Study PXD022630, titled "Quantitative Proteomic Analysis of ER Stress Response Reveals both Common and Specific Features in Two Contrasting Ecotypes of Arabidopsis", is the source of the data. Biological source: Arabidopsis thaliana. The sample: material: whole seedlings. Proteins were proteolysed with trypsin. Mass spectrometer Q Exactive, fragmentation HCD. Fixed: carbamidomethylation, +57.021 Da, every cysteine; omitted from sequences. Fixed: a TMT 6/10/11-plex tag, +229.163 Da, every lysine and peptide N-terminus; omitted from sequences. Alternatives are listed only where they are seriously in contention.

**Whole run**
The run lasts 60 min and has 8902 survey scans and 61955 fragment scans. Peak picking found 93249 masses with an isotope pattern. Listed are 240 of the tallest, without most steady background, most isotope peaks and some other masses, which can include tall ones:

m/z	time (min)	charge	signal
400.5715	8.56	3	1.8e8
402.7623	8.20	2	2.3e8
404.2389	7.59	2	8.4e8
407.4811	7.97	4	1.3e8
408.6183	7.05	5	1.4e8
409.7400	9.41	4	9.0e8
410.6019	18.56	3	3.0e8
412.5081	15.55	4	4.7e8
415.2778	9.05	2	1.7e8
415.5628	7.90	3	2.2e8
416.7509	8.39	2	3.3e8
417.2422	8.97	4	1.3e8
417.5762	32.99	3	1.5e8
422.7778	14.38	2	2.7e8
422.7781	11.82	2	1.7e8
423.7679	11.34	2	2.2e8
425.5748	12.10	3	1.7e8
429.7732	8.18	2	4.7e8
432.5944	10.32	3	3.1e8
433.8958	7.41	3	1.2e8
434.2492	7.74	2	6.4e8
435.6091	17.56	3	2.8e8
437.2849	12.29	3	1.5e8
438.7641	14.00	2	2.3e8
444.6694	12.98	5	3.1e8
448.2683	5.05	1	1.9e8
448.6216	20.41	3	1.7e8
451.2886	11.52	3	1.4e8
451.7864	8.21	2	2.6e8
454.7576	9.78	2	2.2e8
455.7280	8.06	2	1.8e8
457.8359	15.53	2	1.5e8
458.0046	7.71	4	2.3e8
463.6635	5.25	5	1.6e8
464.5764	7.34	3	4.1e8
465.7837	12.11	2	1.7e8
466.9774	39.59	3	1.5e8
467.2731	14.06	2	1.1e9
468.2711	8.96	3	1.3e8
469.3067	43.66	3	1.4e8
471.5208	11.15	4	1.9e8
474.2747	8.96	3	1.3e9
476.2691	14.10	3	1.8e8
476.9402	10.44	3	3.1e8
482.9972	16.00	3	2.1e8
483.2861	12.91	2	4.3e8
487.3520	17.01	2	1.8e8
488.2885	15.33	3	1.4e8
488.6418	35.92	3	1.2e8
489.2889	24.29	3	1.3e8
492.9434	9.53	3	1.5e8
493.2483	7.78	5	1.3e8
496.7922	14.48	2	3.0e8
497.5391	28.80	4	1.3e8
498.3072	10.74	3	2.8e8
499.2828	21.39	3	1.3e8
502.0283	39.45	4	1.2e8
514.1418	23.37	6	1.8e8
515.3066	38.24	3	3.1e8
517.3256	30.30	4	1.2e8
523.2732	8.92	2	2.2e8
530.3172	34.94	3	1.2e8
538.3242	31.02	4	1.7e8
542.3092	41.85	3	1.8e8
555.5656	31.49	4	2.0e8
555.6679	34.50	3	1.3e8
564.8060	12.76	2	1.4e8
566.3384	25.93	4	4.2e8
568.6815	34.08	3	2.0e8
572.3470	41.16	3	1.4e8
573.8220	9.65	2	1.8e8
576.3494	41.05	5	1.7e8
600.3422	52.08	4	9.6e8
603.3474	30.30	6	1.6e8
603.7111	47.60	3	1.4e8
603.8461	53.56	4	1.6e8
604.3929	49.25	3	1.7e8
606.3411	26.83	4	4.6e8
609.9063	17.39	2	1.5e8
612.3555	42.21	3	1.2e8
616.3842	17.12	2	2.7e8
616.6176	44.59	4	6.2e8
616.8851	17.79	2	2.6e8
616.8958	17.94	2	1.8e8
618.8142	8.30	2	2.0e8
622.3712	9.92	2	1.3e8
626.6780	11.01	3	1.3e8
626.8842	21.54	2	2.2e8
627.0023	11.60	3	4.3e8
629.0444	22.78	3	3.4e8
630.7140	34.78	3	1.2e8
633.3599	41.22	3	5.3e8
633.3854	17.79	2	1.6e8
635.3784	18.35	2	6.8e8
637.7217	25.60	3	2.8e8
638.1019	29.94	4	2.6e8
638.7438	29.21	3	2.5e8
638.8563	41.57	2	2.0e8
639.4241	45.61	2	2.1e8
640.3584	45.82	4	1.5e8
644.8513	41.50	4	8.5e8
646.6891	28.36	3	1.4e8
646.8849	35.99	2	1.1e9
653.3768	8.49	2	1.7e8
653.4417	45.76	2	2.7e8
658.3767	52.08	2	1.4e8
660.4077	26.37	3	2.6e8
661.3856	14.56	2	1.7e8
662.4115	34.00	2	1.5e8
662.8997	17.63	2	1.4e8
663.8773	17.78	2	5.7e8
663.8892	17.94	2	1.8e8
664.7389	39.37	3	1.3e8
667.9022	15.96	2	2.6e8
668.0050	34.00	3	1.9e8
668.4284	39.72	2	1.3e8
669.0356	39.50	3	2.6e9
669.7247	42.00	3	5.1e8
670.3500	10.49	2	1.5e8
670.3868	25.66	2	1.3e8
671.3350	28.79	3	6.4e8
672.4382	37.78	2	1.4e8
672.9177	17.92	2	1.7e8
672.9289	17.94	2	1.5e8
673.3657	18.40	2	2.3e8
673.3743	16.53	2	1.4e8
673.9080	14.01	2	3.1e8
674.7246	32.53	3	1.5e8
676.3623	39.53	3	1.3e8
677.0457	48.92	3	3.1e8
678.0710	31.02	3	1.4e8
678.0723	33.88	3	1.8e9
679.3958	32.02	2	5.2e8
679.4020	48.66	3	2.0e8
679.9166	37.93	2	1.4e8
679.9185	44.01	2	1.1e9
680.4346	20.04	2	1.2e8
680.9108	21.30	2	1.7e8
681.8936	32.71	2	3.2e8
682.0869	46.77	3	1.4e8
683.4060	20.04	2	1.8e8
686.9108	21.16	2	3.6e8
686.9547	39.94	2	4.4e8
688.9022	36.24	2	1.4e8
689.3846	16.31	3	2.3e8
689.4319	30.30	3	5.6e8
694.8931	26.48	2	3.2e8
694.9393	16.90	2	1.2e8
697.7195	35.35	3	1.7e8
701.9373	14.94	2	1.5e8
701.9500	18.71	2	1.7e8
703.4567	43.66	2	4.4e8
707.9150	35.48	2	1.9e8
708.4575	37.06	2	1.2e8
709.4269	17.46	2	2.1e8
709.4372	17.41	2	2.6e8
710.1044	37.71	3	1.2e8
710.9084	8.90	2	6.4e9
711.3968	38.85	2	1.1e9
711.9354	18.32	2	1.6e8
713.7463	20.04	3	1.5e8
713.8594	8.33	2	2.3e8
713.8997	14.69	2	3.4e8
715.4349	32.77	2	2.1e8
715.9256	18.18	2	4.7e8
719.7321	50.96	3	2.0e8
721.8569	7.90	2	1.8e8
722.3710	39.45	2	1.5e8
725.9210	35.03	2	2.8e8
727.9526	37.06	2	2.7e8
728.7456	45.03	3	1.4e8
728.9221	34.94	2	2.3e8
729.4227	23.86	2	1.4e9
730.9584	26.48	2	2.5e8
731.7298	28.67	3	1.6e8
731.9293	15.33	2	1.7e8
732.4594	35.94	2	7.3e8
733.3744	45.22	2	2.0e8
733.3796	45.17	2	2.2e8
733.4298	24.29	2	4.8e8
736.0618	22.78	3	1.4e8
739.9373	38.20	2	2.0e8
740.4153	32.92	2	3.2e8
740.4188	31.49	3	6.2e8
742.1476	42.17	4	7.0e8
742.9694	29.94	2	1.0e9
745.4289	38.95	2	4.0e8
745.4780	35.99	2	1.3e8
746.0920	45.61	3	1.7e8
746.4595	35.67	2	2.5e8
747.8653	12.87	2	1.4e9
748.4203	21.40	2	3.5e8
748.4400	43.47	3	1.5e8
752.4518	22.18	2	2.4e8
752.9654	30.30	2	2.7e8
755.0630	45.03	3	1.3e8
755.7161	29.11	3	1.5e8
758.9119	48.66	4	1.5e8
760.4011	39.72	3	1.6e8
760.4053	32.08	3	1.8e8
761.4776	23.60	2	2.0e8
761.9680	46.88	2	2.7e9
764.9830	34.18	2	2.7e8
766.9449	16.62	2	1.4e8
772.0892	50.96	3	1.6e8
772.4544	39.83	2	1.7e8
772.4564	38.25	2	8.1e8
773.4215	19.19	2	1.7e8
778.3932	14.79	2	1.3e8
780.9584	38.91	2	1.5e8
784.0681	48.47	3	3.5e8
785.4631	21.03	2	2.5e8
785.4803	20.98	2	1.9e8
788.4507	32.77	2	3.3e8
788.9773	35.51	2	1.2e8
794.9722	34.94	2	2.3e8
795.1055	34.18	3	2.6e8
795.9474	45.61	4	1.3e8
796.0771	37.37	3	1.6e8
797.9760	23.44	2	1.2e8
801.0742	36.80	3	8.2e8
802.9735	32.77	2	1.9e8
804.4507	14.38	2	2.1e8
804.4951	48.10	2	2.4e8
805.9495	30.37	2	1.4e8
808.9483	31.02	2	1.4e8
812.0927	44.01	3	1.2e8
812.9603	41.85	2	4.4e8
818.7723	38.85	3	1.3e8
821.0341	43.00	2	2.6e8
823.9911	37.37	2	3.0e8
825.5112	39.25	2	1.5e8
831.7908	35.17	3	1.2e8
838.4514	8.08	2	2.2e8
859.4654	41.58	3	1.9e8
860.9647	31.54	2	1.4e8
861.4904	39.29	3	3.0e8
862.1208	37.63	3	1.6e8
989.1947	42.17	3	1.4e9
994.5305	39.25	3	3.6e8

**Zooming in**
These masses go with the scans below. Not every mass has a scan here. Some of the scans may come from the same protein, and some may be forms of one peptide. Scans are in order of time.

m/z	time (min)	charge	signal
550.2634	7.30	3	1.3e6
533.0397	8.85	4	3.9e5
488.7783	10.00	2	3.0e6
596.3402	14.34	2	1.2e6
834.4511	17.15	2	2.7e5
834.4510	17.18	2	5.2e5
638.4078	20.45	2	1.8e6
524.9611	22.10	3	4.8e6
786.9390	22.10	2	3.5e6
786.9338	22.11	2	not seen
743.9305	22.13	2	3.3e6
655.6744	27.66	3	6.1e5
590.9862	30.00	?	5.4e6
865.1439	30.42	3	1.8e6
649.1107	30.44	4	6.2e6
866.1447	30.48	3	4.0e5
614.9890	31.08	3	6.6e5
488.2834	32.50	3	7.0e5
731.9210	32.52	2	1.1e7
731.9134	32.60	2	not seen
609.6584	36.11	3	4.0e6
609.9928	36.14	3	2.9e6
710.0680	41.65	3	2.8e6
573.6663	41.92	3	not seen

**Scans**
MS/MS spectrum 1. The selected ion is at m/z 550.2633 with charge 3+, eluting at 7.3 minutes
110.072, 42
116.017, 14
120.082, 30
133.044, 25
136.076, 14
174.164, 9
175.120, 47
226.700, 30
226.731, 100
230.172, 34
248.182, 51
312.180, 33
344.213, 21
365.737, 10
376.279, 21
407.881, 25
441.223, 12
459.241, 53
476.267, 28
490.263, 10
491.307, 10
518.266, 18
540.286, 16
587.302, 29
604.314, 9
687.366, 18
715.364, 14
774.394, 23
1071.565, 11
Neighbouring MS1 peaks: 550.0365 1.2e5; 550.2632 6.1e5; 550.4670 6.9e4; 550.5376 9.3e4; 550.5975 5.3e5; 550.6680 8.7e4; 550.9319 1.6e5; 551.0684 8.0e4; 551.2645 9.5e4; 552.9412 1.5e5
Peak annotations:
| m/z | ion |
|---|---|
| 175.12 | y1 +R |
| 312.18 | y2 +H |
| 441.22 | y3 +E |
| 540.29 | y4 +V |
| 687.37 | y5 +F |
| 774.39 | y6 +S |
| 344.21 | b1 +N |
| 459.24 | b2 +D |
| 587.30 | b3 +Q |
| 715.36 | b4 +Q |
| 110.07 | imm(H) |
| 120.08 | imm(F) |
| 133.04 | imm(C(cam)) |
| 230.17 | intact tag |
Peptide call: NDQQCSFVEHR
Estimated confidence: 90%
Protein: AP-4 complex subunit sigma (At2g19790, O82201)

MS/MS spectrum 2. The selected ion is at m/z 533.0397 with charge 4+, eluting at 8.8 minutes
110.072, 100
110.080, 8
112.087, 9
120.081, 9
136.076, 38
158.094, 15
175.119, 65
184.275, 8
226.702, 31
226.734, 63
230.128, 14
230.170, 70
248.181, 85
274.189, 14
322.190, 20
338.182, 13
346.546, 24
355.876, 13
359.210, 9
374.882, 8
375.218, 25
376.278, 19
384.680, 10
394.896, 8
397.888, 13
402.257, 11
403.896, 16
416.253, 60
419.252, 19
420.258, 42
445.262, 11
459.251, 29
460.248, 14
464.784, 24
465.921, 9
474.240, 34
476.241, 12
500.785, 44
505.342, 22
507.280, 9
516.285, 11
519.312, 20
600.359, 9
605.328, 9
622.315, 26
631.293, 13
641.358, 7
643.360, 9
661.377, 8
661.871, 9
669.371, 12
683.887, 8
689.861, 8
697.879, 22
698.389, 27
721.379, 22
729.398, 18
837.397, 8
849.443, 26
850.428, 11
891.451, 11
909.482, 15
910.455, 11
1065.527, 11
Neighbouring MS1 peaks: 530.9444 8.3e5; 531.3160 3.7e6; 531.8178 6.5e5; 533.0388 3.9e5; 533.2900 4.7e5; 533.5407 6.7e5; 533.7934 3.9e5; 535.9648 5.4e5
Peak annotations:
| m/z | ion |
|---|---|
| 175.12 | y1 +R |
| 322.19 | y2 +F |
| 459.25 | y3 +H |
| 230.13 | y3^2 |
| 622.32 | y4 +Y |
| 849.44 | y7 +GGL |
| 359.21 | b1 +E |
| 474.24 | b2 +D |
| 416.25 | b3^2 +K |
| 464.78 | b4^2 +P |
| 355.88 | b5^3 +H |
| 374.88 | b6^3 +G |
| 605.33 | b7^2 +S |
| 403.90 | b7^3 |
| 669.37 | b9^2 +AG |
| 697.88 | b10^2 +G |
| 158.09 | y1-NH3 |
| 110.07 | imm(H) |
| 112.09 | imm(R-NH3) |
| 120.08 | imm(F) |
| 136.08 | imm(Y) |
| 230.17 | intact tag |
| 460.25 | y3 13C |
| 698.39 | b10^2 13C |
Peptide call: EDKPHGSAGGLYHFR
Estimated confidence: 90%
Protein: Uncharacterized protein (AN1_LOCUS6532, A0A654EU67)

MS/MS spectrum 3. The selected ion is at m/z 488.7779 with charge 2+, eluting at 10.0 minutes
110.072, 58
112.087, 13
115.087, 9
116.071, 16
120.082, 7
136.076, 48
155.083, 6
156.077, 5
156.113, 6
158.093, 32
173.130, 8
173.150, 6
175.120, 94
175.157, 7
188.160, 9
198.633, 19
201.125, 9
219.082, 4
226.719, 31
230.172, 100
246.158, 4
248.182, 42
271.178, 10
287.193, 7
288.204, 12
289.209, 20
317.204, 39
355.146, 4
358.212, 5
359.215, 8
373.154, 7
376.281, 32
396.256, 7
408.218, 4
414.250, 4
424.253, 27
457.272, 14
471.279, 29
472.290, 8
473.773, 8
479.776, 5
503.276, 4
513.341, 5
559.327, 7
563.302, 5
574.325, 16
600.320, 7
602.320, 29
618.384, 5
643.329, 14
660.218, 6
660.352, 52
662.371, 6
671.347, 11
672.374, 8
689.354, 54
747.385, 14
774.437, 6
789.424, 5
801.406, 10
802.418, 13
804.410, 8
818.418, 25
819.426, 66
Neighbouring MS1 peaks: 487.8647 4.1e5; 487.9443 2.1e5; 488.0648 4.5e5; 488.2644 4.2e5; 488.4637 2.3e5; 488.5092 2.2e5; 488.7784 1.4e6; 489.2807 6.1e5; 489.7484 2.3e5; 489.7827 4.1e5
Peak annotations:
| m/z | ion |
|---|---|
| 175.12 | y1 +R |
| 288.20 | y2 +L |
| 563.30 | y5 +GMS |
| 660.35 | y6 +P |
| 317.20 | b1 +S |
| 471.28 | b3 +PG |
| 602.32 | b4 +M |
| 689.35 | b5 +S |
| 158.09 | y1-NH3 |
| 271.18 | y2-NH3 |
| 358.21 | y3-NH3 |
| 643.33 | y6-NH3 |
| 671.35 | b5-H2O |
| 289.21 | a1 |
| 574.33 | a4 |
| 479.78 | p-H2O^2 |
| 373.15 | int(PGMS) |
| 112.09 | imm(R-NH3) |
| 230.17 | intact tag |
| 472.29 | b3 13C |
Peptide call: SPGMSLR
Estimated confidence: 90%
Protein: Uncharacterized protein (AN1_LOCUS6532, A0A654EU67)

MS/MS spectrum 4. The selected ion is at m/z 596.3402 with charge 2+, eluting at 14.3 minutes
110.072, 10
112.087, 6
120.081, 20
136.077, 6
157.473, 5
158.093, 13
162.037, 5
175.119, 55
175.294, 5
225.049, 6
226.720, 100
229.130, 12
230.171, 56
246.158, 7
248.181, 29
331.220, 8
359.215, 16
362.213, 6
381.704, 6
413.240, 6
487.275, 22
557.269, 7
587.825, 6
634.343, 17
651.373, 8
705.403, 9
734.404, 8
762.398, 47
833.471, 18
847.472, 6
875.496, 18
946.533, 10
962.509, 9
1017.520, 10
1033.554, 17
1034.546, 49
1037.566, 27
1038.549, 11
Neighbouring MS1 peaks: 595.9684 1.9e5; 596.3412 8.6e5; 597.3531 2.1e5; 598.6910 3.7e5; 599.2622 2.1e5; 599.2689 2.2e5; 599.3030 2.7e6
Peak annotations:
| m/z | ion |
|---|---|
| 175.12 | y1 +R |
| 246.16 | y2 +A |
| 705.40 | y6 |
| 833.47 | y7 +Q |
| 359.22 | b1 +E |
| 487.28 | b2 +Q |
| 634.34 | b3 +F |
| 762.40 | b4 +Q |
| 875.50 | b5 +I |
| 946.53 | b6 +A |
| 158.09 | y1-NH3 |
| 229.13 | y2-NH3 |
| 331.22 | a1 |
| 734.40 | a4 |
| 587.83 | p-NH3^2 |
| 112.09 | imm(R-NH3) |
| 120.08 | imm(F) |
| 230.17 | intact tag |
Peptide call: EQFQIAAR
Estimated confidence: 90%
Protein: Binding protein (A0MEQ1)

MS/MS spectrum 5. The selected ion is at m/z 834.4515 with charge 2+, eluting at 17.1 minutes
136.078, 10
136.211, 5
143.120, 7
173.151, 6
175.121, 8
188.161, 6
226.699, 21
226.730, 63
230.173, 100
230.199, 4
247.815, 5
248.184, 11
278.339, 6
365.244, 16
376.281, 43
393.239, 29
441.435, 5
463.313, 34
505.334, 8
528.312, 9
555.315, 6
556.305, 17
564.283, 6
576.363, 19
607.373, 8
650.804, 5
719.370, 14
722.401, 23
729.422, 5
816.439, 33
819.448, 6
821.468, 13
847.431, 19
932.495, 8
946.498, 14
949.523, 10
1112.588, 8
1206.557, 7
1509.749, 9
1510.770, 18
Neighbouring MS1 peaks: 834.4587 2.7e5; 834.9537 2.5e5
Peak annotations:
| m/z | ion |
|---|---|
| 376.28 | y1 +K |
| 463.31 | y2 +S |
| 722.40 | y5 +GSD |
| 821.47 | y6 +V |
| 949.52 | y7 +Q |
| 1112.59 | y8 +Y |
| 393.24 | b1 +Y |
| 556.31 | b2 +Y |
| 719.37 | b3 +Y |
| 847.43 | b4 +Q |
| 946.50 | b5 +V |
| 932.50 | y7-NH3 |
| 365.24 | a1 |
| 528.31 | a2 |
| 136.08 | imm(Y) |
| 230.17 | intact tag |
Peptide call: YYYQVGSDSK
Estimated confidence: 99%
Protein: Probable inactive purple acid phosphatase 2 (PAP2, Q9LMG7)

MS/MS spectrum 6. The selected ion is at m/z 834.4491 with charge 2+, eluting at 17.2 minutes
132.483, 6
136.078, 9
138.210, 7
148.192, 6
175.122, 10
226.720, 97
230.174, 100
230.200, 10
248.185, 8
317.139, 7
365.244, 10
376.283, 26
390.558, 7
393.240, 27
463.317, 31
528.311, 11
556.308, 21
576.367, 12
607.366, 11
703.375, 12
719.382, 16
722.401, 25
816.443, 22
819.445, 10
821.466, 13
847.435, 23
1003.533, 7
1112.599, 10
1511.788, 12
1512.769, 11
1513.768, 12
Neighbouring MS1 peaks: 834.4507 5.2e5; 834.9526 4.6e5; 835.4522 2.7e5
The same precursor as scan 5 and at about the same time. The peaks in common include scan 5's b2, b3, b4, y1, y2, y5, y6 and y8.
Peak annotations:
| m/z | ion |
|---|---|
| 376.28 | y1 +K |
| 463.32 | y2 +S |
| 722.40 | y5 +GSD |
| 821.47 | y6 +V |
| 1112.60 | y8 +YQ |
| 393.24 | b1 +Y |
| 556.31 | b2 +Y |
| 719.38 | b3 +Y |
| 847.44 | b4 +Q |
| 1003.53 | b6 +VG |
| 365.24 | a1 |
| 528.31 | a2 |
| 819.45 | a4 |
| 136.08 | imm(Y) |
| 230.17 | intact tag |
Peptide call: YYYQVGSDSK
Estimated confidence: 99%
Protein: Probable inactive purple acid phosphatase 2 (PAP2, Q9LMG7)

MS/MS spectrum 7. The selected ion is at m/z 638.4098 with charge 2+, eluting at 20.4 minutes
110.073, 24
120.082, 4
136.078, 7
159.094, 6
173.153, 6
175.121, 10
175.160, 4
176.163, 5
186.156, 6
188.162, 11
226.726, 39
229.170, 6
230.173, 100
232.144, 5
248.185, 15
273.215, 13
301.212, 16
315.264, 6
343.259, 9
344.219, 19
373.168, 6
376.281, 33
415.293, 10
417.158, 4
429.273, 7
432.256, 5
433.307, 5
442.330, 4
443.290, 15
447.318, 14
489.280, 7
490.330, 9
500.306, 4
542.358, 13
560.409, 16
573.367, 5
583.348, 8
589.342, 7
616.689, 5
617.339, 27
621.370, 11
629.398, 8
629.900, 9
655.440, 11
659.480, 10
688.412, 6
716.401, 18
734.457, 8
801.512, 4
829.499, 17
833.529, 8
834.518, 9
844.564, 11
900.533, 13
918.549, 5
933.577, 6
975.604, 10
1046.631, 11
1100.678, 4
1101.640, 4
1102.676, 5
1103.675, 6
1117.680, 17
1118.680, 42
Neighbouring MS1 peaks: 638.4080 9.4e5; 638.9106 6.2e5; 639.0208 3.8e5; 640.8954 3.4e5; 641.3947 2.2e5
Peak annotations:
| m/z | ion |
|---|---|
| 376.28 | y1 +K |
| 447.32 | y2 +A |
| 560.41 | y3 +L |
| 659.48 | y4 +V |
| 844.56 | y6 +GQ |
| 975.60 | y7 +M |
| 301.21 | b1 +A |
| 432.26 | b2 +M |
| 489.28 | b3 +G |
| 617.34 | b4 +Q |
| 716.40 | b5 +V |
| 829.50 | b6 +L |
| 900.53 | b7 +A |
| 273.22 | a1 |
| 589.34 | a4 |
| 688.41 | a5 |
| 629.40 | p-H2O^2 |
| 629.90 | p-NH3^2 |
| 230.17 | intact tag |
Peptide call: AMGQVLAK
Estimated confidence: 99%
Protein: Polygalacturonate 4-alpha-galacturonosyltransferase (GAUT1, Q9LE59)

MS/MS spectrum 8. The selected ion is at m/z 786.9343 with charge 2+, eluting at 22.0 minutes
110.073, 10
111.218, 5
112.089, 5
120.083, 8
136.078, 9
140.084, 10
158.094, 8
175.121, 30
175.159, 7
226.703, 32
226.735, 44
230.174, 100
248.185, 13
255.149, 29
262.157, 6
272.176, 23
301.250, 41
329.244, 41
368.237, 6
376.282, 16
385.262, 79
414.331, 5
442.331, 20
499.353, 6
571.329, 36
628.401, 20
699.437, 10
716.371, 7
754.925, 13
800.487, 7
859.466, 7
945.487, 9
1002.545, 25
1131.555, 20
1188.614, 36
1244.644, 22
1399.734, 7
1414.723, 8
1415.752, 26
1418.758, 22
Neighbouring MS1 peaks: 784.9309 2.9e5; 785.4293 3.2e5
Peak annotations:
| m/z | ion |
|---|---|
| 175.12 | y1 +R |
| 272.18 | y2 +P |
| 385.26 | y3 +L |
| 571.33 | y5 +AD |
| 945.49 | y9 |
| 1131.56 | y11 +GE |
| 1244.64 | y12 +L |
| 329.24 | b1 +V |
| 442.33 | b2 +L |
| 499.35 | b3 +G |
| 628.40 | b4 +E |
| 699.44 | b5 +A |
| 800.49 | b6 +T |
| 1002.55 | b8 +SD |
| 1188.61 | b10 +AD |
| 158.09 | y1-NH3 |
| 255.15 | y2-NH3 |
| 368.24 | y3-NH3 |
| 301.25 | a1 |
| 414.33 | a2 |
| 112.09 | imm(R-NH3) |
| 230.17 | intact tag |
Peptide call: VLGEATSDADLPR
Estimated confidence: 99%
Protein: Polygalacturonate 4-alpha-galacturonosyltransferase (GAUT1, Q9LE59)

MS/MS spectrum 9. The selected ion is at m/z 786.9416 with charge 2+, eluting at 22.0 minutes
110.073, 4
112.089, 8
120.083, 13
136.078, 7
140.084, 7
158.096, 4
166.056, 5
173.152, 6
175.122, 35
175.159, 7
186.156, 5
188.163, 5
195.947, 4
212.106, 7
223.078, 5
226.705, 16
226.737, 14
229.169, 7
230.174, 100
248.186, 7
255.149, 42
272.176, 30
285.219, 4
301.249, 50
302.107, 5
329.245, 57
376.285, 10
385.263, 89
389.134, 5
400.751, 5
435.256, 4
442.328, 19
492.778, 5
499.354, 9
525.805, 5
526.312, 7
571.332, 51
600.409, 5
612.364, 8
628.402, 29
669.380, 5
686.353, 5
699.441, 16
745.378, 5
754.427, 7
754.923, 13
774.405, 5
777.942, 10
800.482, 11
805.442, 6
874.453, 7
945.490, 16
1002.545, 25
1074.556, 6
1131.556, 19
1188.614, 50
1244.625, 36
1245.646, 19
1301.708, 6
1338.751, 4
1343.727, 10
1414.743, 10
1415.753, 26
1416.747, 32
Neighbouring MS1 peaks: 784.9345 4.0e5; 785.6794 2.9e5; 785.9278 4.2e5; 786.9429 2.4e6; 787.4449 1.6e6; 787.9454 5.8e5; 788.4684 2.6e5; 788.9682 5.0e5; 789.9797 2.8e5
Same precursor as scan 8 and at about the same time. Shared peaks include scan 8's b10, y1, y2, y3, y5, y9, y11 and y12.
Peak annotations:
| m/z | ion |
|---|---|
| 175.12 | y1 +R |
| 272.18 | y2 +P |
| 385.26 | y3 +L |
| 571.33 | y5 +AD |
| 686.35 | y6 +D |
| 874.45 | y8 +TS |
| 945.49 | y9 +A |
| 1074.56 | y10 +E |
| 1131.56 | y11 +G |
| 1244.63 | y12 +L |
| 329.25 | b1 +V |
| 442.33 | b2 +L |
| 499.35 | b3 +G |
| 628.40 | b4 +E |
| 699.44 | b5 +A |
| 800.48 | b6 +T |
| 1002.55 | b8 +SD |
| 1188.61 | b10 +AD |
| 1301.71 | b11 +L |
| 158.10 | y1-NH3 |
| 255.15 | y2-NH3 |
| 301.25 | a1 |
| 600.41 | a4 |
| 777.94 | p-H2O^2 |
| 302.11 | int(DAD) |
| 389.13 | int(SDAD) |
| 112.09 | imm(R-NH3) |
| 230.17 | intact tag |
| 1245.65 | y12 13C |
Peptide call: VLGEATSDADLPR
Estimated confidence: 99%
Protein: Polygalacturonate 4-alpha-galacturonosyltransferase (GAUT1, Q9LE59)

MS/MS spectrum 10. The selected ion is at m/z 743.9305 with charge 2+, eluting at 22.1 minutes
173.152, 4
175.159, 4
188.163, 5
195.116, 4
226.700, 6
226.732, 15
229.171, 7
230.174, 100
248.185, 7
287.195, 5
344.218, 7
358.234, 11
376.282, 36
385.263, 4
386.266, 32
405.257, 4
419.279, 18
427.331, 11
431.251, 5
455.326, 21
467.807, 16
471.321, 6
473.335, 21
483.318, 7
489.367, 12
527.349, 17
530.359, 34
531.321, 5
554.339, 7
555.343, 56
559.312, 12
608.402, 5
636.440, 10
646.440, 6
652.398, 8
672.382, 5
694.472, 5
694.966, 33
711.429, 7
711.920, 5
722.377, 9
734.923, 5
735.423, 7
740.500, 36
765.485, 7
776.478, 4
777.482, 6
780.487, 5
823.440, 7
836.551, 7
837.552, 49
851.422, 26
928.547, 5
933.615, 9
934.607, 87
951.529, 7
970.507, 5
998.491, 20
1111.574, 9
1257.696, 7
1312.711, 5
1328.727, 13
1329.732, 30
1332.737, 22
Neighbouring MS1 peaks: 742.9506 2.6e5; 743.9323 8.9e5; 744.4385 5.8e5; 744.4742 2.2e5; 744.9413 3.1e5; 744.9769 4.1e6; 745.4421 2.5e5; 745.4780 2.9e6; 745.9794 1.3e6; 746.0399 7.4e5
Peak annotations:
| m/z | ion |
|---|---|
| 376.28 | y1 +K |
| 489.37 | y2 +I |
| 636.44 | y3 +F |
| 765.49 | y4 +E |
| 928.55 | y5 +Y |
| 287.20 | b1 +G |
| 344.22 | b2 +G |
| 431.25 | b3 +S |
| 559.31 | b4 +Q |
| 722.38 | b5 +Y |
| 851.42 | b6 +E |
| 998.49 | b7 +F |
| 1111.57 | b8 +I |
| 531.32 | a4 |
| 970.51 | a7 |
| 734.92 | p-H2O^2 |
| 735.42 | p-NH3^2 |
| 230.17 | intact tag |
Peptide call: GGSQYEFIK
Estimated confidence: 99%
Protein: Probable inactive purple acid phosphatase 2 (PAP2, Q9LMG7)

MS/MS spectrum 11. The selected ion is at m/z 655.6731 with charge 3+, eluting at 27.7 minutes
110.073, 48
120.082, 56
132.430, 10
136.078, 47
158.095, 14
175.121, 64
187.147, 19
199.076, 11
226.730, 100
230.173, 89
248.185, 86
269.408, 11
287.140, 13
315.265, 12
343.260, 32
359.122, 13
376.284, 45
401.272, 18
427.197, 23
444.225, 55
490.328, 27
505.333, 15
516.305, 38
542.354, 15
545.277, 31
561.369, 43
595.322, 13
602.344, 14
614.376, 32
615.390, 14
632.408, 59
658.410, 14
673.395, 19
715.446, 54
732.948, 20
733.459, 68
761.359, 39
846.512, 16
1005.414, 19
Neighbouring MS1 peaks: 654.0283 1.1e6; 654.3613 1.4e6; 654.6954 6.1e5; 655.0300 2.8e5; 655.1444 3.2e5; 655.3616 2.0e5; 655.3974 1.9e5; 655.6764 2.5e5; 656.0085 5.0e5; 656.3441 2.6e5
Peak annotations:
| m/z | ion |
|---|---|
| 175.12 | y1 +R |
| 444.23 | y4 +PGD |
| 545.28 | y5 +T |
| 761.36 | y7 +SE |
| 1005.41 | y9 +DE |
| 343.26 | b1 +L |
| 490.33 | b2 +F |
| 561.37 | b3 +A |
| 632.41 | b4 +A |
| 733.46 | b5 +T |
| 158.10 | y1-NH3 |
| 427.20 | y4-NH3 |
| 715.45 | b5-H2O |
| 315.27 | a1 |
| 359.12 | int(NDE) |
| 120.08 | imm(F) |
| 230.17 | intact tag |
Peptide call: LFAATINDESETPGDR
Estimated confidence: 99%
Protein: Fucosyltransferase (AN1_LOCUS7909, A0A654ET17)

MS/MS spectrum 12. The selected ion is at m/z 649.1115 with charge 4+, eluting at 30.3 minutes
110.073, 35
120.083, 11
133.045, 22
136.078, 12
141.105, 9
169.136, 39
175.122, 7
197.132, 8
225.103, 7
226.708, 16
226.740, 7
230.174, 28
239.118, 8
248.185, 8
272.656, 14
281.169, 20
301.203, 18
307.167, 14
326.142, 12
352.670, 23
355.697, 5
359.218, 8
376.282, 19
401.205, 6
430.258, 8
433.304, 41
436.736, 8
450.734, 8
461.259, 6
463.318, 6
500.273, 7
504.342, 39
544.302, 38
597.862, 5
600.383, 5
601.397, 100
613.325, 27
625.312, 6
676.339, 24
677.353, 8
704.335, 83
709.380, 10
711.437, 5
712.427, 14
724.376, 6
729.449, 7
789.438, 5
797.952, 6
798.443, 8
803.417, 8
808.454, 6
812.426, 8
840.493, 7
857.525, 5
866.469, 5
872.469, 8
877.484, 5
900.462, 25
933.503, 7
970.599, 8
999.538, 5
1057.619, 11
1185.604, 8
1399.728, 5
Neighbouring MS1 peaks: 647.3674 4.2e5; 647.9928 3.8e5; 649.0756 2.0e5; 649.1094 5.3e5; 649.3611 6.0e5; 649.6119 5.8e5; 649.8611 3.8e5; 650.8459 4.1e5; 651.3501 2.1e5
Peak annotations:
| m/z | ion |
|---|---|
| 376.28 | y1 +K |
| 433.30 | y2 +G |
| 504.34 | y3 +A |
| 601.40 | y4 +P |
| 301.20 | y4^2 |
| 729.45 | y5 +Q |
| 857.53 | y6 +Q |
| 970.60 | y7 +L |
| 1057.62 | y8 +S |
| 597.86 | y9^2 +H |
| 797.95 | y13^2 |
| 359.22 | b1 +E |
| 430.26 | b2 +A |
| 544.30 | b3 +N |
| 704.34 | b4 +C |
| 900.46 | b6 +PV |
| 999.54 | b7 +V |
| 1185.60 | b9 +AD |
| 1399.73 | b11 +IT |
| 812.43 | b13^2 +HS |
| 712.43 | y5-NH3 |
| 840.49 | y6-NH3 |
| 789.44 | y13-NH3^2 |
| 803.42 | b13-H2O^2 |
| 676.34 | a4 |
| 872.47 | a6 |
| 169.14 | int(PV-CO) |
| 197.13 | int(PV) |
| 225.10 | int(HS) |
| 239.12 | int(TH) |
| 401.21 | int(ADIT) |
| 110.07 | imm(H) |
| 133.05 | imm(C(cam)) |
| 230.17 | intact tag |
| 677.35 | a4 13C |
| 798.44 | y13^2 13C |
Peptide call: EANCPVVADITHSLQQPAGK
Estimated confidence: 99%
Protein: 2-dehydro-3-deoxyphosphooctonate aldolase 1 (KDSA1, Q9AV97)

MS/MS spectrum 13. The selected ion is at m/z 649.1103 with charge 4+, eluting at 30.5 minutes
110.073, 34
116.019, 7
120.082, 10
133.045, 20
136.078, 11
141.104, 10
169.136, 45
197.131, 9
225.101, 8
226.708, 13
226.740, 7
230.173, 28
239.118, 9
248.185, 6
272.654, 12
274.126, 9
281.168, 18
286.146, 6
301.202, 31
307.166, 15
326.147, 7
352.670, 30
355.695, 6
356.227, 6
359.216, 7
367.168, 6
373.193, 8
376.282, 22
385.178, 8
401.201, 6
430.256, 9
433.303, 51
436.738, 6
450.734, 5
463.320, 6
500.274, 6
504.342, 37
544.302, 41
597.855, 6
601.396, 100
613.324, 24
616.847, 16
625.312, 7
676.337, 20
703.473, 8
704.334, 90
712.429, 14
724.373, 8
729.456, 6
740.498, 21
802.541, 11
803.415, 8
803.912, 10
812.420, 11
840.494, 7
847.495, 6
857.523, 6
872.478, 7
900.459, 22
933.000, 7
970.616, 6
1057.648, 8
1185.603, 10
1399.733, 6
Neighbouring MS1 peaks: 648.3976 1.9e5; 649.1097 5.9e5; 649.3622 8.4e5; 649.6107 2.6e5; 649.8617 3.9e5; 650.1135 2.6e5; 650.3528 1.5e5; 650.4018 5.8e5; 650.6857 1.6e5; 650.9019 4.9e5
The same precursor as scan 12 and at about the same time. Recurring here: that scan's y2, y3, y4, y4^2, y5, y6, y7 and y9^2.
Peak annotations:
| m/z | ion |
|---|---|
| 376.28 | y1 +K |
| 433.30 | y2 +G |
| 504.34 | y3 +A |
| 601.40 | y4 +P |
| 301.20 | y4^2 |
| 729.46 | y5 +Q |
| 857.52 | y6 +Q |
| 970.62 | y7 +L |
| 1057.65 | y8 +S |
| 597.86 | y9^2 +H |
| 847.50 | y14^2 |
| 359.22 | b1 +E |
| 430.26 | b2 +A |
| 544.30 | b3 +N |
| 704.33 | b4 +C |
| 900.46 | b6 +PV |
| 1185.60 | b9 +VAD |
| 1399.73 | b11 +IT |
| 812.42 | b13^2 +HS |
| 933.00 | b15^2 +LQ |
| 712.43 | y5-NH3 |
| 840.49 | y6-NH3 |
| 803.42 | b13-H2O^2 |
| 803.91 | b13-NH3^2 |
| 676.34 | a4 |
| 169.14 | int(PV-CO) |
| 197.13 | int(PV) |
| 225.10 | int(HS) |
| 239.12 | int(TH) |
| 286.15 | int(VAD) |
| 326.15 | int(THS) |
| 110.07 | imm(H) |
| 133.05 | imm(C(cam)) |
| 230.17 | intact tag |
Peptide call: EANCPVVADITHSLQQPAGK
Estimated confidence: 99%
Protein: 2-dehydro-3-deoxyphosphooctonate aldolase 1 (KDSA1, Q9AV97)

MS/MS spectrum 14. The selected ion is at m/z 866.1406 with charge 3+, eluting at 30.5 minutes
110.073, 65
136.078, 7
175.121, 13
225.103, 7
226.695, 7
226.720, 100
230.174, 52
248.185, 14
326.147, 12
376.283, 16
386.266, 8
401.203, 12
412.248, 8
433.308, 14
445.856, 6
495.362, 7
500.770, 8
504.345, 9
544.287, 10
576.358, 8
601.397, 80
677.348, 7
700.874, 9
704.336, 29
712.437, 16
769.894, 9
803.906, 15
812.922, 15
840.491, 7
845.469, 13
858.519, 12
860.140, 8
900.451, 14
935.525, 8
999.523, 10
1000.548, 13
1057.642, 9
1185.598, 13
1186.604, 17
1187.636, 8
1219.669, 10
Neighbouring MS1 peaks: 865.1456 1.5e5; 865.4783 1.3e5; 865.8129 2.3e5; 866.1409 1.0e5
Peak annotations:
| m/z | ion |
|---|---|
| 376.28 | y1 +K |
| 433.31 | y2 +G |
| 504.35 | y3 +A |
| 601.40 | y4 +P |
| 1057.64 | y8 |
| 704.34 | b4 |
| 900.45 | b6 +PV |
| 999.52 | b7 +V |
| 1185.60 | b9 +AD |
| 712.44 | y5-NH3 |
| 840.49 | y6-NH3 |
| 412.25 | b2-H2O |
| 803.91 | b13-NH3^2 |
| 225.10 | int(HS) |
| 326.15 | int(THS) |
| 110.07 | imm(H) |
| 230.17 | intact tag |
| 1186.60 | b9 13C |
Peptide call: EANCPVVADITHSLQQPAGK via the M+3 peak
Estimated confidence: 75%
Alternatives: EANCPVVADITHSLQ(deam)QPAGK via the M+2 peak 15%
Protein: 2-dehydro-3-deoxyphosphooctonate aldolase 1 (KDSA1, Q9AV97)

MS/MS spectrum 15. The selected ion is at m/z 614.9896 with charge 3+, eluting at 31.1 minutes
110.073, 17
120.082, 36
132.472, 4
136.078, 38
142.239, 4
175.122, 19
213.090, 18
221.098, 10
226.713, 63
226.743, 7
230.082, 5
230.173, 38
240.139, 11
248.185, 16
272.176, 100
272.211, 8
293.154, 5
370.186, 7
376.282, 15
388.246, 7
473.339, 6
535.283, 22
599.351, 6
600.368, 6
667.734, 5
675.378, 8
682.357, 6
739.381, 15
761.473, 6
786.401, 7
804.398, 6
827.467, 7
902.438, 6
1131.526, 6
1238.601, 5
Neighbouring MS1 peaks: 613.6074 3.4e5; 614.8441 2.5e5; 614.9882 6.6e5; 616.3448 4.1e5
Peak annotations:
| m/z | ion |
|---|---|
| 175.12 | y1 +R |
| 272.18 | y2 +P |
| 599.35 | y5 +IVD |
| 827.47 | y7 +DL |
| 388.25 | b2 +GT |
| 535.28 | b3 +M(ox) |
| 682.36 | b4 +F |
| 739.38 | b5 +G |
| 902.44 | b6 +Y |
| 1131.53 | b8 +ND |
| 370.19 | y3-NH3 |
| 675.38 | b5-CH4SO |
| 213.09 | int(DP) |
| 221.10 | int(GY) |
| 230.08 | int(ND) |
| 120.08 | imm(F) |
| 136.08 | imm(Y) |
| 230.17 | intact tag |
Peptide call: GTM(ox)FGYNDLIVDPR
Estimated confidence: 99%
Protein: 2-dehydro-3-deoxyphosphooctonate aldolase 1 (KDSA1, Q9AV97) (or a close relative)

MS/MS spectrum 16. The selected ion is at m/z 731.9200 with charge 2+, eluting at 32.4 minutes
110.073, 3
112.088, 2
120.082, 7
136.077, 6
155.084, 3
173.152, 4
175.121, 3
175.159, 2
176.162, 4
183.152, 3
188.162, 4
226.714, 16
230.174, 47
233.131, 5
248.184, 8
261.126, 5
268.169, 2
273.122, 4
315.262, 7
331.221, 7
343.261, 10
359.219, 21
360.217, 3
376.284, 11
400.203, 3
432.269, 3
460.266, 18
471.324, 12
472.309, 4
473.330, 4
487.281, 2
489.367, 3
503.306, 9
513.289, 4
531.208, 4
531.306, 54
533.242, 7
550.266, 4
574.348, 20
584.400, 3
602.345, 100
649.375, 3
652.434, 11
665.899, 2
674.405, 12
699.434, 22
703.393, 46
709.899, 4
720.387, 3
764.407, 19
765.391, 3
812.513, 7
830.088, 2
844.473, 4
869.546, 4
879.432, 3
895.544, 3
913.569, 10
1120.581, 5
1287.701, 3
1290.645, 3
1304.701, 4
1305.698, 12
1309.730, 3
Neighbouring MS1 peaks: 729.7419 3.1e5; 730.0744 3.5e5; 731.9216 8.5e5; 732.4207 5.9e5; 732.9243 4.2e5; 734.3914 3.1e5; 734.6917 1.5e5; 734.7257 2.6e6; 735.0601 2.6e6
Peak annotations:
| m/z | ion |
|---|---|
| 550.27 | y4 |
| 764.41 | y6 +LT |
| 879.43 | y7 +D |
| 1120.58 | y9 +QI |
| 343.26 | b1 +L |
| 471.32 | b2 +Q |
| 584.40 | b3 +I |
| 699.43 | b4 +D |
| 812.51 | b5 +L |
| 913.57 | b6 +T |
| 273.12 | y2-NH3 |
| 533.24 | y4-NH3 |
| 895.54 | b6-H2O |
| 315.26 | a1 |
| 112.09 | imm(R-NH3) |
| 136.08 | imm(Y) |
| 230.17 | intact tag |
Peptide call: LQIDLTPYRD
Estimated confidence: 99%
Protein: 2-dehydro-3-deoxyphosphooctonate aldolase 1 (KDSA1, Q9AV97)

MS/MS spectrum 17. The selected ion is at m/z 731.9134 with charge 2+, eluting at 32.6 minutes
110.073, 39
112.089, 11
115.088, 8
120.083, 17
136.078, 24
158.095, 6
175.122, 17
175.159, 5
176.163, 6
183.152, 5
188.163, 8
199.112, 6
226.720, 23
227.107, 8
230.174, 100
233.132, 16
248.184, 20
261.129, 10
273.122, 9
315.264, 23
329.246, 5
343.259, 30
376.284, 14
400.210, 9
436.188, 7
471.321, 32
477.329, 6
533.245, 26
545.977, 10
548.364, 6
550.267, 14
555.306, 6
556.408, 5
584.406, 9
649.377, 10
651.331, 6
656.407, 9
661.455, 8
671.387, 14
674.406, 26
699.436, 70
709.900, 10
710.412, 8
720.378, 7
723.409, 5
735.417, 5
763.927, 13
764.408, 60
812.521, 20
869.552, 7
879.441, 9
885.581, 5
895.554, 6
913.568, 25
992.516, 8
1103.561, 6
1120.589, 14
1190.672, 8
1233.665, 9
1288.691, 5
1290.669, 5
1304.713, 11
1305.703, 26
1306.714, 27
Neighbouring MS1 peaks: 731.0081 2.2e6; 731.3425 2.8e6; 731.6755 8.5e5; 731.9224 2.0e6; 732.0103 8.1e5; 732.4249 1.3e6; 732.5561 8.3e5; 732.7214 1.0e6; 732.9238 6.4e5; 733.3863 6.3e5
The same precursor as scan 16 and at about the same time. Recurring here: scan 16's b3, b4, b5, b6, y4, y6, y7 and y9.
Peak annotations:
| m/z | ion |
|---|---|
| 550.27 | y4 |
| 651.33 | y5 +T |
| 764.41 | y6 +L |
| 879.44 | y7 +D |
| 992.52 | y8 +I |
| 1120.59 | y9 +Q |
| 343.26 | b1 +L |
| 471.32 | b2 +Q |
| 584.41 | b3 +I |
| 699.44 | b4 +D |
| 812.52 | b5 +L |
| 913.57 | b6 +T |
| 273.12 | y2-NH3 |
| 436.19 | y3-NH3 |
| 533.25 | y4-NH3 |
| 1103.56 | y9-NH3 |
| 895.55 | b6-H2O |
| 656.41 | b9-H2O^2 |
| 315.26 | a1 |
| 556.41 | a3 |
| 885.58 | a6 |
| 723.41 | p-NH3^2 |
| 199.11 | int(TP) |
| 233.13 | int(PY-CO) |
| 261.13 | int(PY) |
| 112.09 | imm(R-NH3) |
| 136.08 | imm(Y) |
| 230.17 | intact tag |
Peptide call: LQIDLTPYRD
Estimated confidence: 99%
Protein: 2-dehydro-3-deoxyphosphooctonate aldolase 1 (KDSA1, Q9AV97)

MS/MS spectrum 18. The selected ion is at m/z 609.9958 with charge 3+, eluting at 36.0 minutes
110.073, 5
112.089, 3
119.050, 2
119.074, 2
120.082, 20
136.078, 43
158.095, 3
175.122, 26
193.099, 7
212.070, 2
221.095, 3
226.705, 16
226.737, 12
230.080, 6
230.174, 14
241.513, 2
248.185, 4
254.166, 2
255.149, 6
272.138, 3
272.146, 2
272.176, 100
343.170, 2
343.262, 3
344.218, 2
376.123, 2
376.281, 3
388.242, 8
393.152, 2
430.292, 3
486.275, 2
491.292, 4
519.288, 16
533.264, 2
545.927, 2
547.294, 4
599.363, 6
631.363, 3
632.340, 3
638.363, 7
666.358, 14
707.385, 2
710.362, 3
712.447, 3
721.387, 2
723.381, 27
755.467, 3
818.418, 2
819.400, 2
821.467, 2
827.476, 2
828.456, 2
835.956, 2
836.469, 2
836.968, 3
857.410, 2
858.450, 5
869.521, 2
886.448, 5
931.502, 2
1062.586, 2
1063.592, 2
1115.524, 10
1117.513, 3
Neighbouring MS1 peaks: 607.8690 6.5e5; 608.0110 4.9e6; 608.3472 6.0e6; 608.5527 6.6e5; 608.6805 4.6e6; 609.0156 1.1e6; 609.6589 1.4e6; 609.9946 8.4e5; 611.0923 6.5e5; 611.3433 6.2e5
Peak annotations:
| m/z | ion |
|---|---|
| 175.12 | y1 +R |
| 272.18 | y2 +P |
| 486.28 | y4 +VD |
| 599.36 | y5 +I |
| 712.45 | y6 +L |
| 827.48 | y7 +D |
| 388.24 | b2 +GT |
| 519.29 | b3 +M |
| 666.36 | b4 +F |
| 723.38 | b5 +G |
| 886.45 | b6 +Y |
| 1115.52 | b8 +ND |
| 158.10 | y1-NH3 |
| 254.17 | y2-H2O |
| 255.15 | y2-NH3 |
| 491.29 | a3 |
| 638.36 | a4 |
| 858.45 | a6 |
| 193.10 | int(GY-CO) |
| 221.10 | int(GY) |
| 230.08 | int(ND) |
| 343.17 | int(NDL) |
| 393.15 | int(YND) |
| 112.09 | imm(R-NH3) |
| 120.08 | imm(F) |
| 136.08 | imm(Y) |
| 230.17 | intact tag |
Peptide call: GTMFGYNDLIVDPR via the M+1 peak
Estimated confidence: 99%
Protein: 2-dehydro-3-deoxyphosphooctonate aldolase 1 (KDSA1, Q9AV97) (or a close relative)

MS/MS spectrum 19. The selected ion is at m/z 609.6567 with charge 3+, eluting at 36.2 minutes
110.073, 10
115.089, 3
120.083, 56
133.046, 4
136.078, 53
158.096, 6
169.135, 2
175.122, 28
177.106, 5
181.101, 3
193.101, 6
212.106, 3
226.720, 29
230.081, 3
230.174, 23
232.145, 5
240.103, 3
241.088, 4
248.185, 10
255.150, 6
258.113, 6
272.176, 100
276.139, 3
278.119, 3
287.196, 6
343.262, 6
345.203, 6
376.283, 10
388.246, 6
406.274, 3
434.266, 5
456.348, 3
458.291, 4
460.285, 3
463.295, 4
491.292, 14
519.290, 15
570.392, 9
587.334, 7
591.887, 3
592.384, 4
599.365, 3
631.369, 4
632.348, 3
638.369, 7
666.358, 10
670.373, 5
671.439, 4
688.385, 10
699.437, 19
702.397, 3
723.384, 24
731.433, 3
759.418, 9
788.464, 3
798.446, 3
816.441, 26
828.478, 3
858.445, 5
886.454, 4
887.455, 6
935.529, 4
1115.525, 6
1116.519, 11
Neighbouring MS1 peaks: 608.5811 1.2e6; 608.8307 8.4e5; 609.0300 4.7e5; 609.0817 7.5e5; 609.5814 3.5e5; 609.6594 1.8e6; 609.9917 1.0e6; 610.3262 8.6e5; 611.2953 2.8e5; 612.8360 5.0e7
Compared with scan 15, this peptide measures about 16.00 Da lighter. Recurring here: that scan's b2, y1, y2 and y5. Shifted by that mass: that scan's b3 to 519.29, b4 to 666.36, b5 to 723.38, b6 to 886.45, b8 to 1115.53.
Peak annotations:
| m/z | ion |
|---|---|
| 175.12 | y1 +R |
| 272.18 | y2 +P |
| 599.37 | y5 +IVD |
| 287.20 | b1 +G |
| 388.25 | b2 +T |
| 519.29 | b3 +M |
| 666.36 | b4 +F |
| 723.38 | b5 +G |
| 886.45 | b6 +Y |
| 1115.53 | b8 +ND |
| 158.10 | y1-NH3 |
| 255.15 | y2-NH3 |
| 491.29 | a3 |
| 638.37 | a4 |
| 858.45 | a6 |
| 230.08 | int(ND) |
| 278.12 | int(YN) |
| 120.08 | imm(F) |
| 136.08 | imm(Y) |
| 230.17 | intact tag |
Peptide call: GTMFGYNDLIVDPR
Estimated confidence: 99%
Protein: 2-dehydro-3-deoxyphosphooctonate aldolase 1 (KDSA1, Q9AV97) (or a close relative)

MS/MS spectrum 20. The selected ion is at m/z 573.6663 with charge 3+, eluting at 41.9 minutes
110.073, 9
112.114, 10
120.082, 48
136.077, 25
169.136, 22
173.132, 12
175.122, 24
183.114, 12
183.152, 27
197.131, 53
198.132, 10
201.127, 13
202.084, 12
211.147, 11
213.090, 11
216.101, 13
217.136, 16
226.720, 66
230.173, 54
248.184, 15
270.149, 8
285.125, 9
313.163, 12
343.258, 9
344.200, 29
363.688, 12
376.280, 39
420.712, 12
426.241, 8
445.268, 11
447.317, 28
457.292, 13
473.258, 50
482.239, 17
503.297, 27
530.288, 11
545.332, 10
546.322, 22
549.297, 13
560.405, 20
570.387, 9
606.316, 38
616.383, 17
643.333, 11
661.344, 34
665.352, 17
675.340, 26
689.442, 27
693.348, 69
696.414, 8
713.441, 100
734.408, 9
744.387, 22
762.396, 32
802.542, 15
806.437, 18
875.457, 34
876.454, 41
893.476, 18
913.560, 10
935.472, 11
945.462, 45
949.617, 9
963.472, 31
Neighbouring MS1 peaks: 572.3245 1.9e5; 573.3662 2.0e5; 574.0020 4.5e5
Peak annotations:
| m/z | ion |
|---|---|
| 175.12 | y1 +R |
| 503.30 | y4 +TNL |
| 616.38 | y5 +L |
| 713.44 | y6 +P |
| 913.56 | y8 +SL |
| 457.29 | y8^2 |
| 549.30 | b3 +DGF |
| 606.32 | b4 +G |
| 693.35 | b5 +S |
| 806.44 | b6 +I |
| 893.48 | b7 +S |
| 696.41 | y6-NH3 |
| 675.34 | b5-H2O |
| 875.46 | b7-H2O |
| 665.35 | a5 |
| 426.24 | int(PLTN) |
| 120.08 | imm(F) |
| 230.17 | intact tag |
Peptide call: DGFGSISLPLTNLR
Estimated confidence: 99%
Protein: Probable inactive purple acid phosphatase 2 (PAP2, Q9LMG7)

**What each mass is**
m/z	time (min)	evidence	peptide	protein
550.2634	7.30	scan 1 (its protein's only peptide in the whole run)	NDQQCSFVEHR	At2g19790 (rests on one peptide)
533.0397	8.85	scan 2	EDKPHGSAGGLYHFR	Uncharacterized protein (A0A654EU67)
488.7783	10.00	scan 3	SPGMSLR	Uncharacterized protein (A0A654EU67)
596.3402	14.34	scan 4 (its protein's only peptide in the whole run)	EQFQIAAR	Binding protein (A0MEQ1) (rests on one peptide)
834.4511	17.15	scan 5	YYYQVGSDSK	PAP2
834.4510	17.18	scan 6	YYYQVGSDSK	PAP2
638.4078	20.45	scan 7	AMGQVLAK	GAUT1
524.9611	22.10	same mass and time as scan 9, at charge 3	VLGEATSDADLPR	GAUT1
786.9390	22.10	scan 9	VLGEATSDADLPR	GAUT1
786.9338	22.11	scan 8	VLGEATSDADLPR	GAUT1
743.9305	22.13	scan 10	GGSQYEFIK	PAP2
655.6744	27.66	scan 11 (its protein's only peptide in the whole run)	LFAATINDESETPGDR	Fucosyltransferase (A0A654ET17) (rests on one peptide)
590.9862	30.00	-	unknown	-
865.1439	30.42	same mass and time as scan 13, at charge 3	EANCPVVADITHSLQQPAGK	KDSA1
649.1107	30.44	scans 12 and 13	EANCPVVADITHSLQQPAGK	KDSA1
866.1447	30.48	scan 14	EANCPVVADITHSLQQPAGK via the M+3 peak (uncertain)	KDSA1
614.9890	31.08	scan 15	GTM(ox)FGYNDLIVDPR	KDSA1 (or a close relative)
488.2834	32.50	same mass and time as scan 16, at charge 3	LQIDLTPYRD	KDSA1
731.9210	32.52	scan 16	LQIDLTPYRD	KDSA1
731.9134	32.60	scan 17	LQIDLTPYRD	KDSA1
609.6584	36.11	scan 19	GTMFGYNDLIVDPR	KDSA1 (or a close relative)
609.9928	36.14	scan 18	GTMFGYNDLIVDPR via the M+1 peak	KDSA1 (or a close relative)
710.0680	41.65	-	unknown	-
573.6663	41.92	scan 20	DGFGSISLPLTNLR	PAP2

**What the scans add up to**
- Scans 2 and 3: 2 peptides of Uncharacterized protein (AN1_LOCUS6532, A0A654EU67). These scans cover residues 91-105 and 263-269 of its 415 residues.
- Scans 5, 6, 10 and 20: 3 peptides of Probable inactive purple acid phosphatase 2 (PAP2, Q9LMG7). These scans cover residues 83-96, 229-238 and 417-425 of its 656 residues.
- Scans 7, 8 and 9: 2 peptides of Polygalacturonate 4-alpha-galacturonosyltransferase (GAUT1, Q9LE59). These scans cover residues 257-269 and 277-284 of its 673 residues.
- Scans 12, 13, 14, 15, 16, 17, 18 and 19: 3 peptides of 2-dehydro-3-deoxyphosphooctonate aldolase 1 (KDSA1, Q9AV97). These scans cover residues 167-180, 187-206 and 281-290 of its 290 residues. 1 of the peptides could also come from a close relative.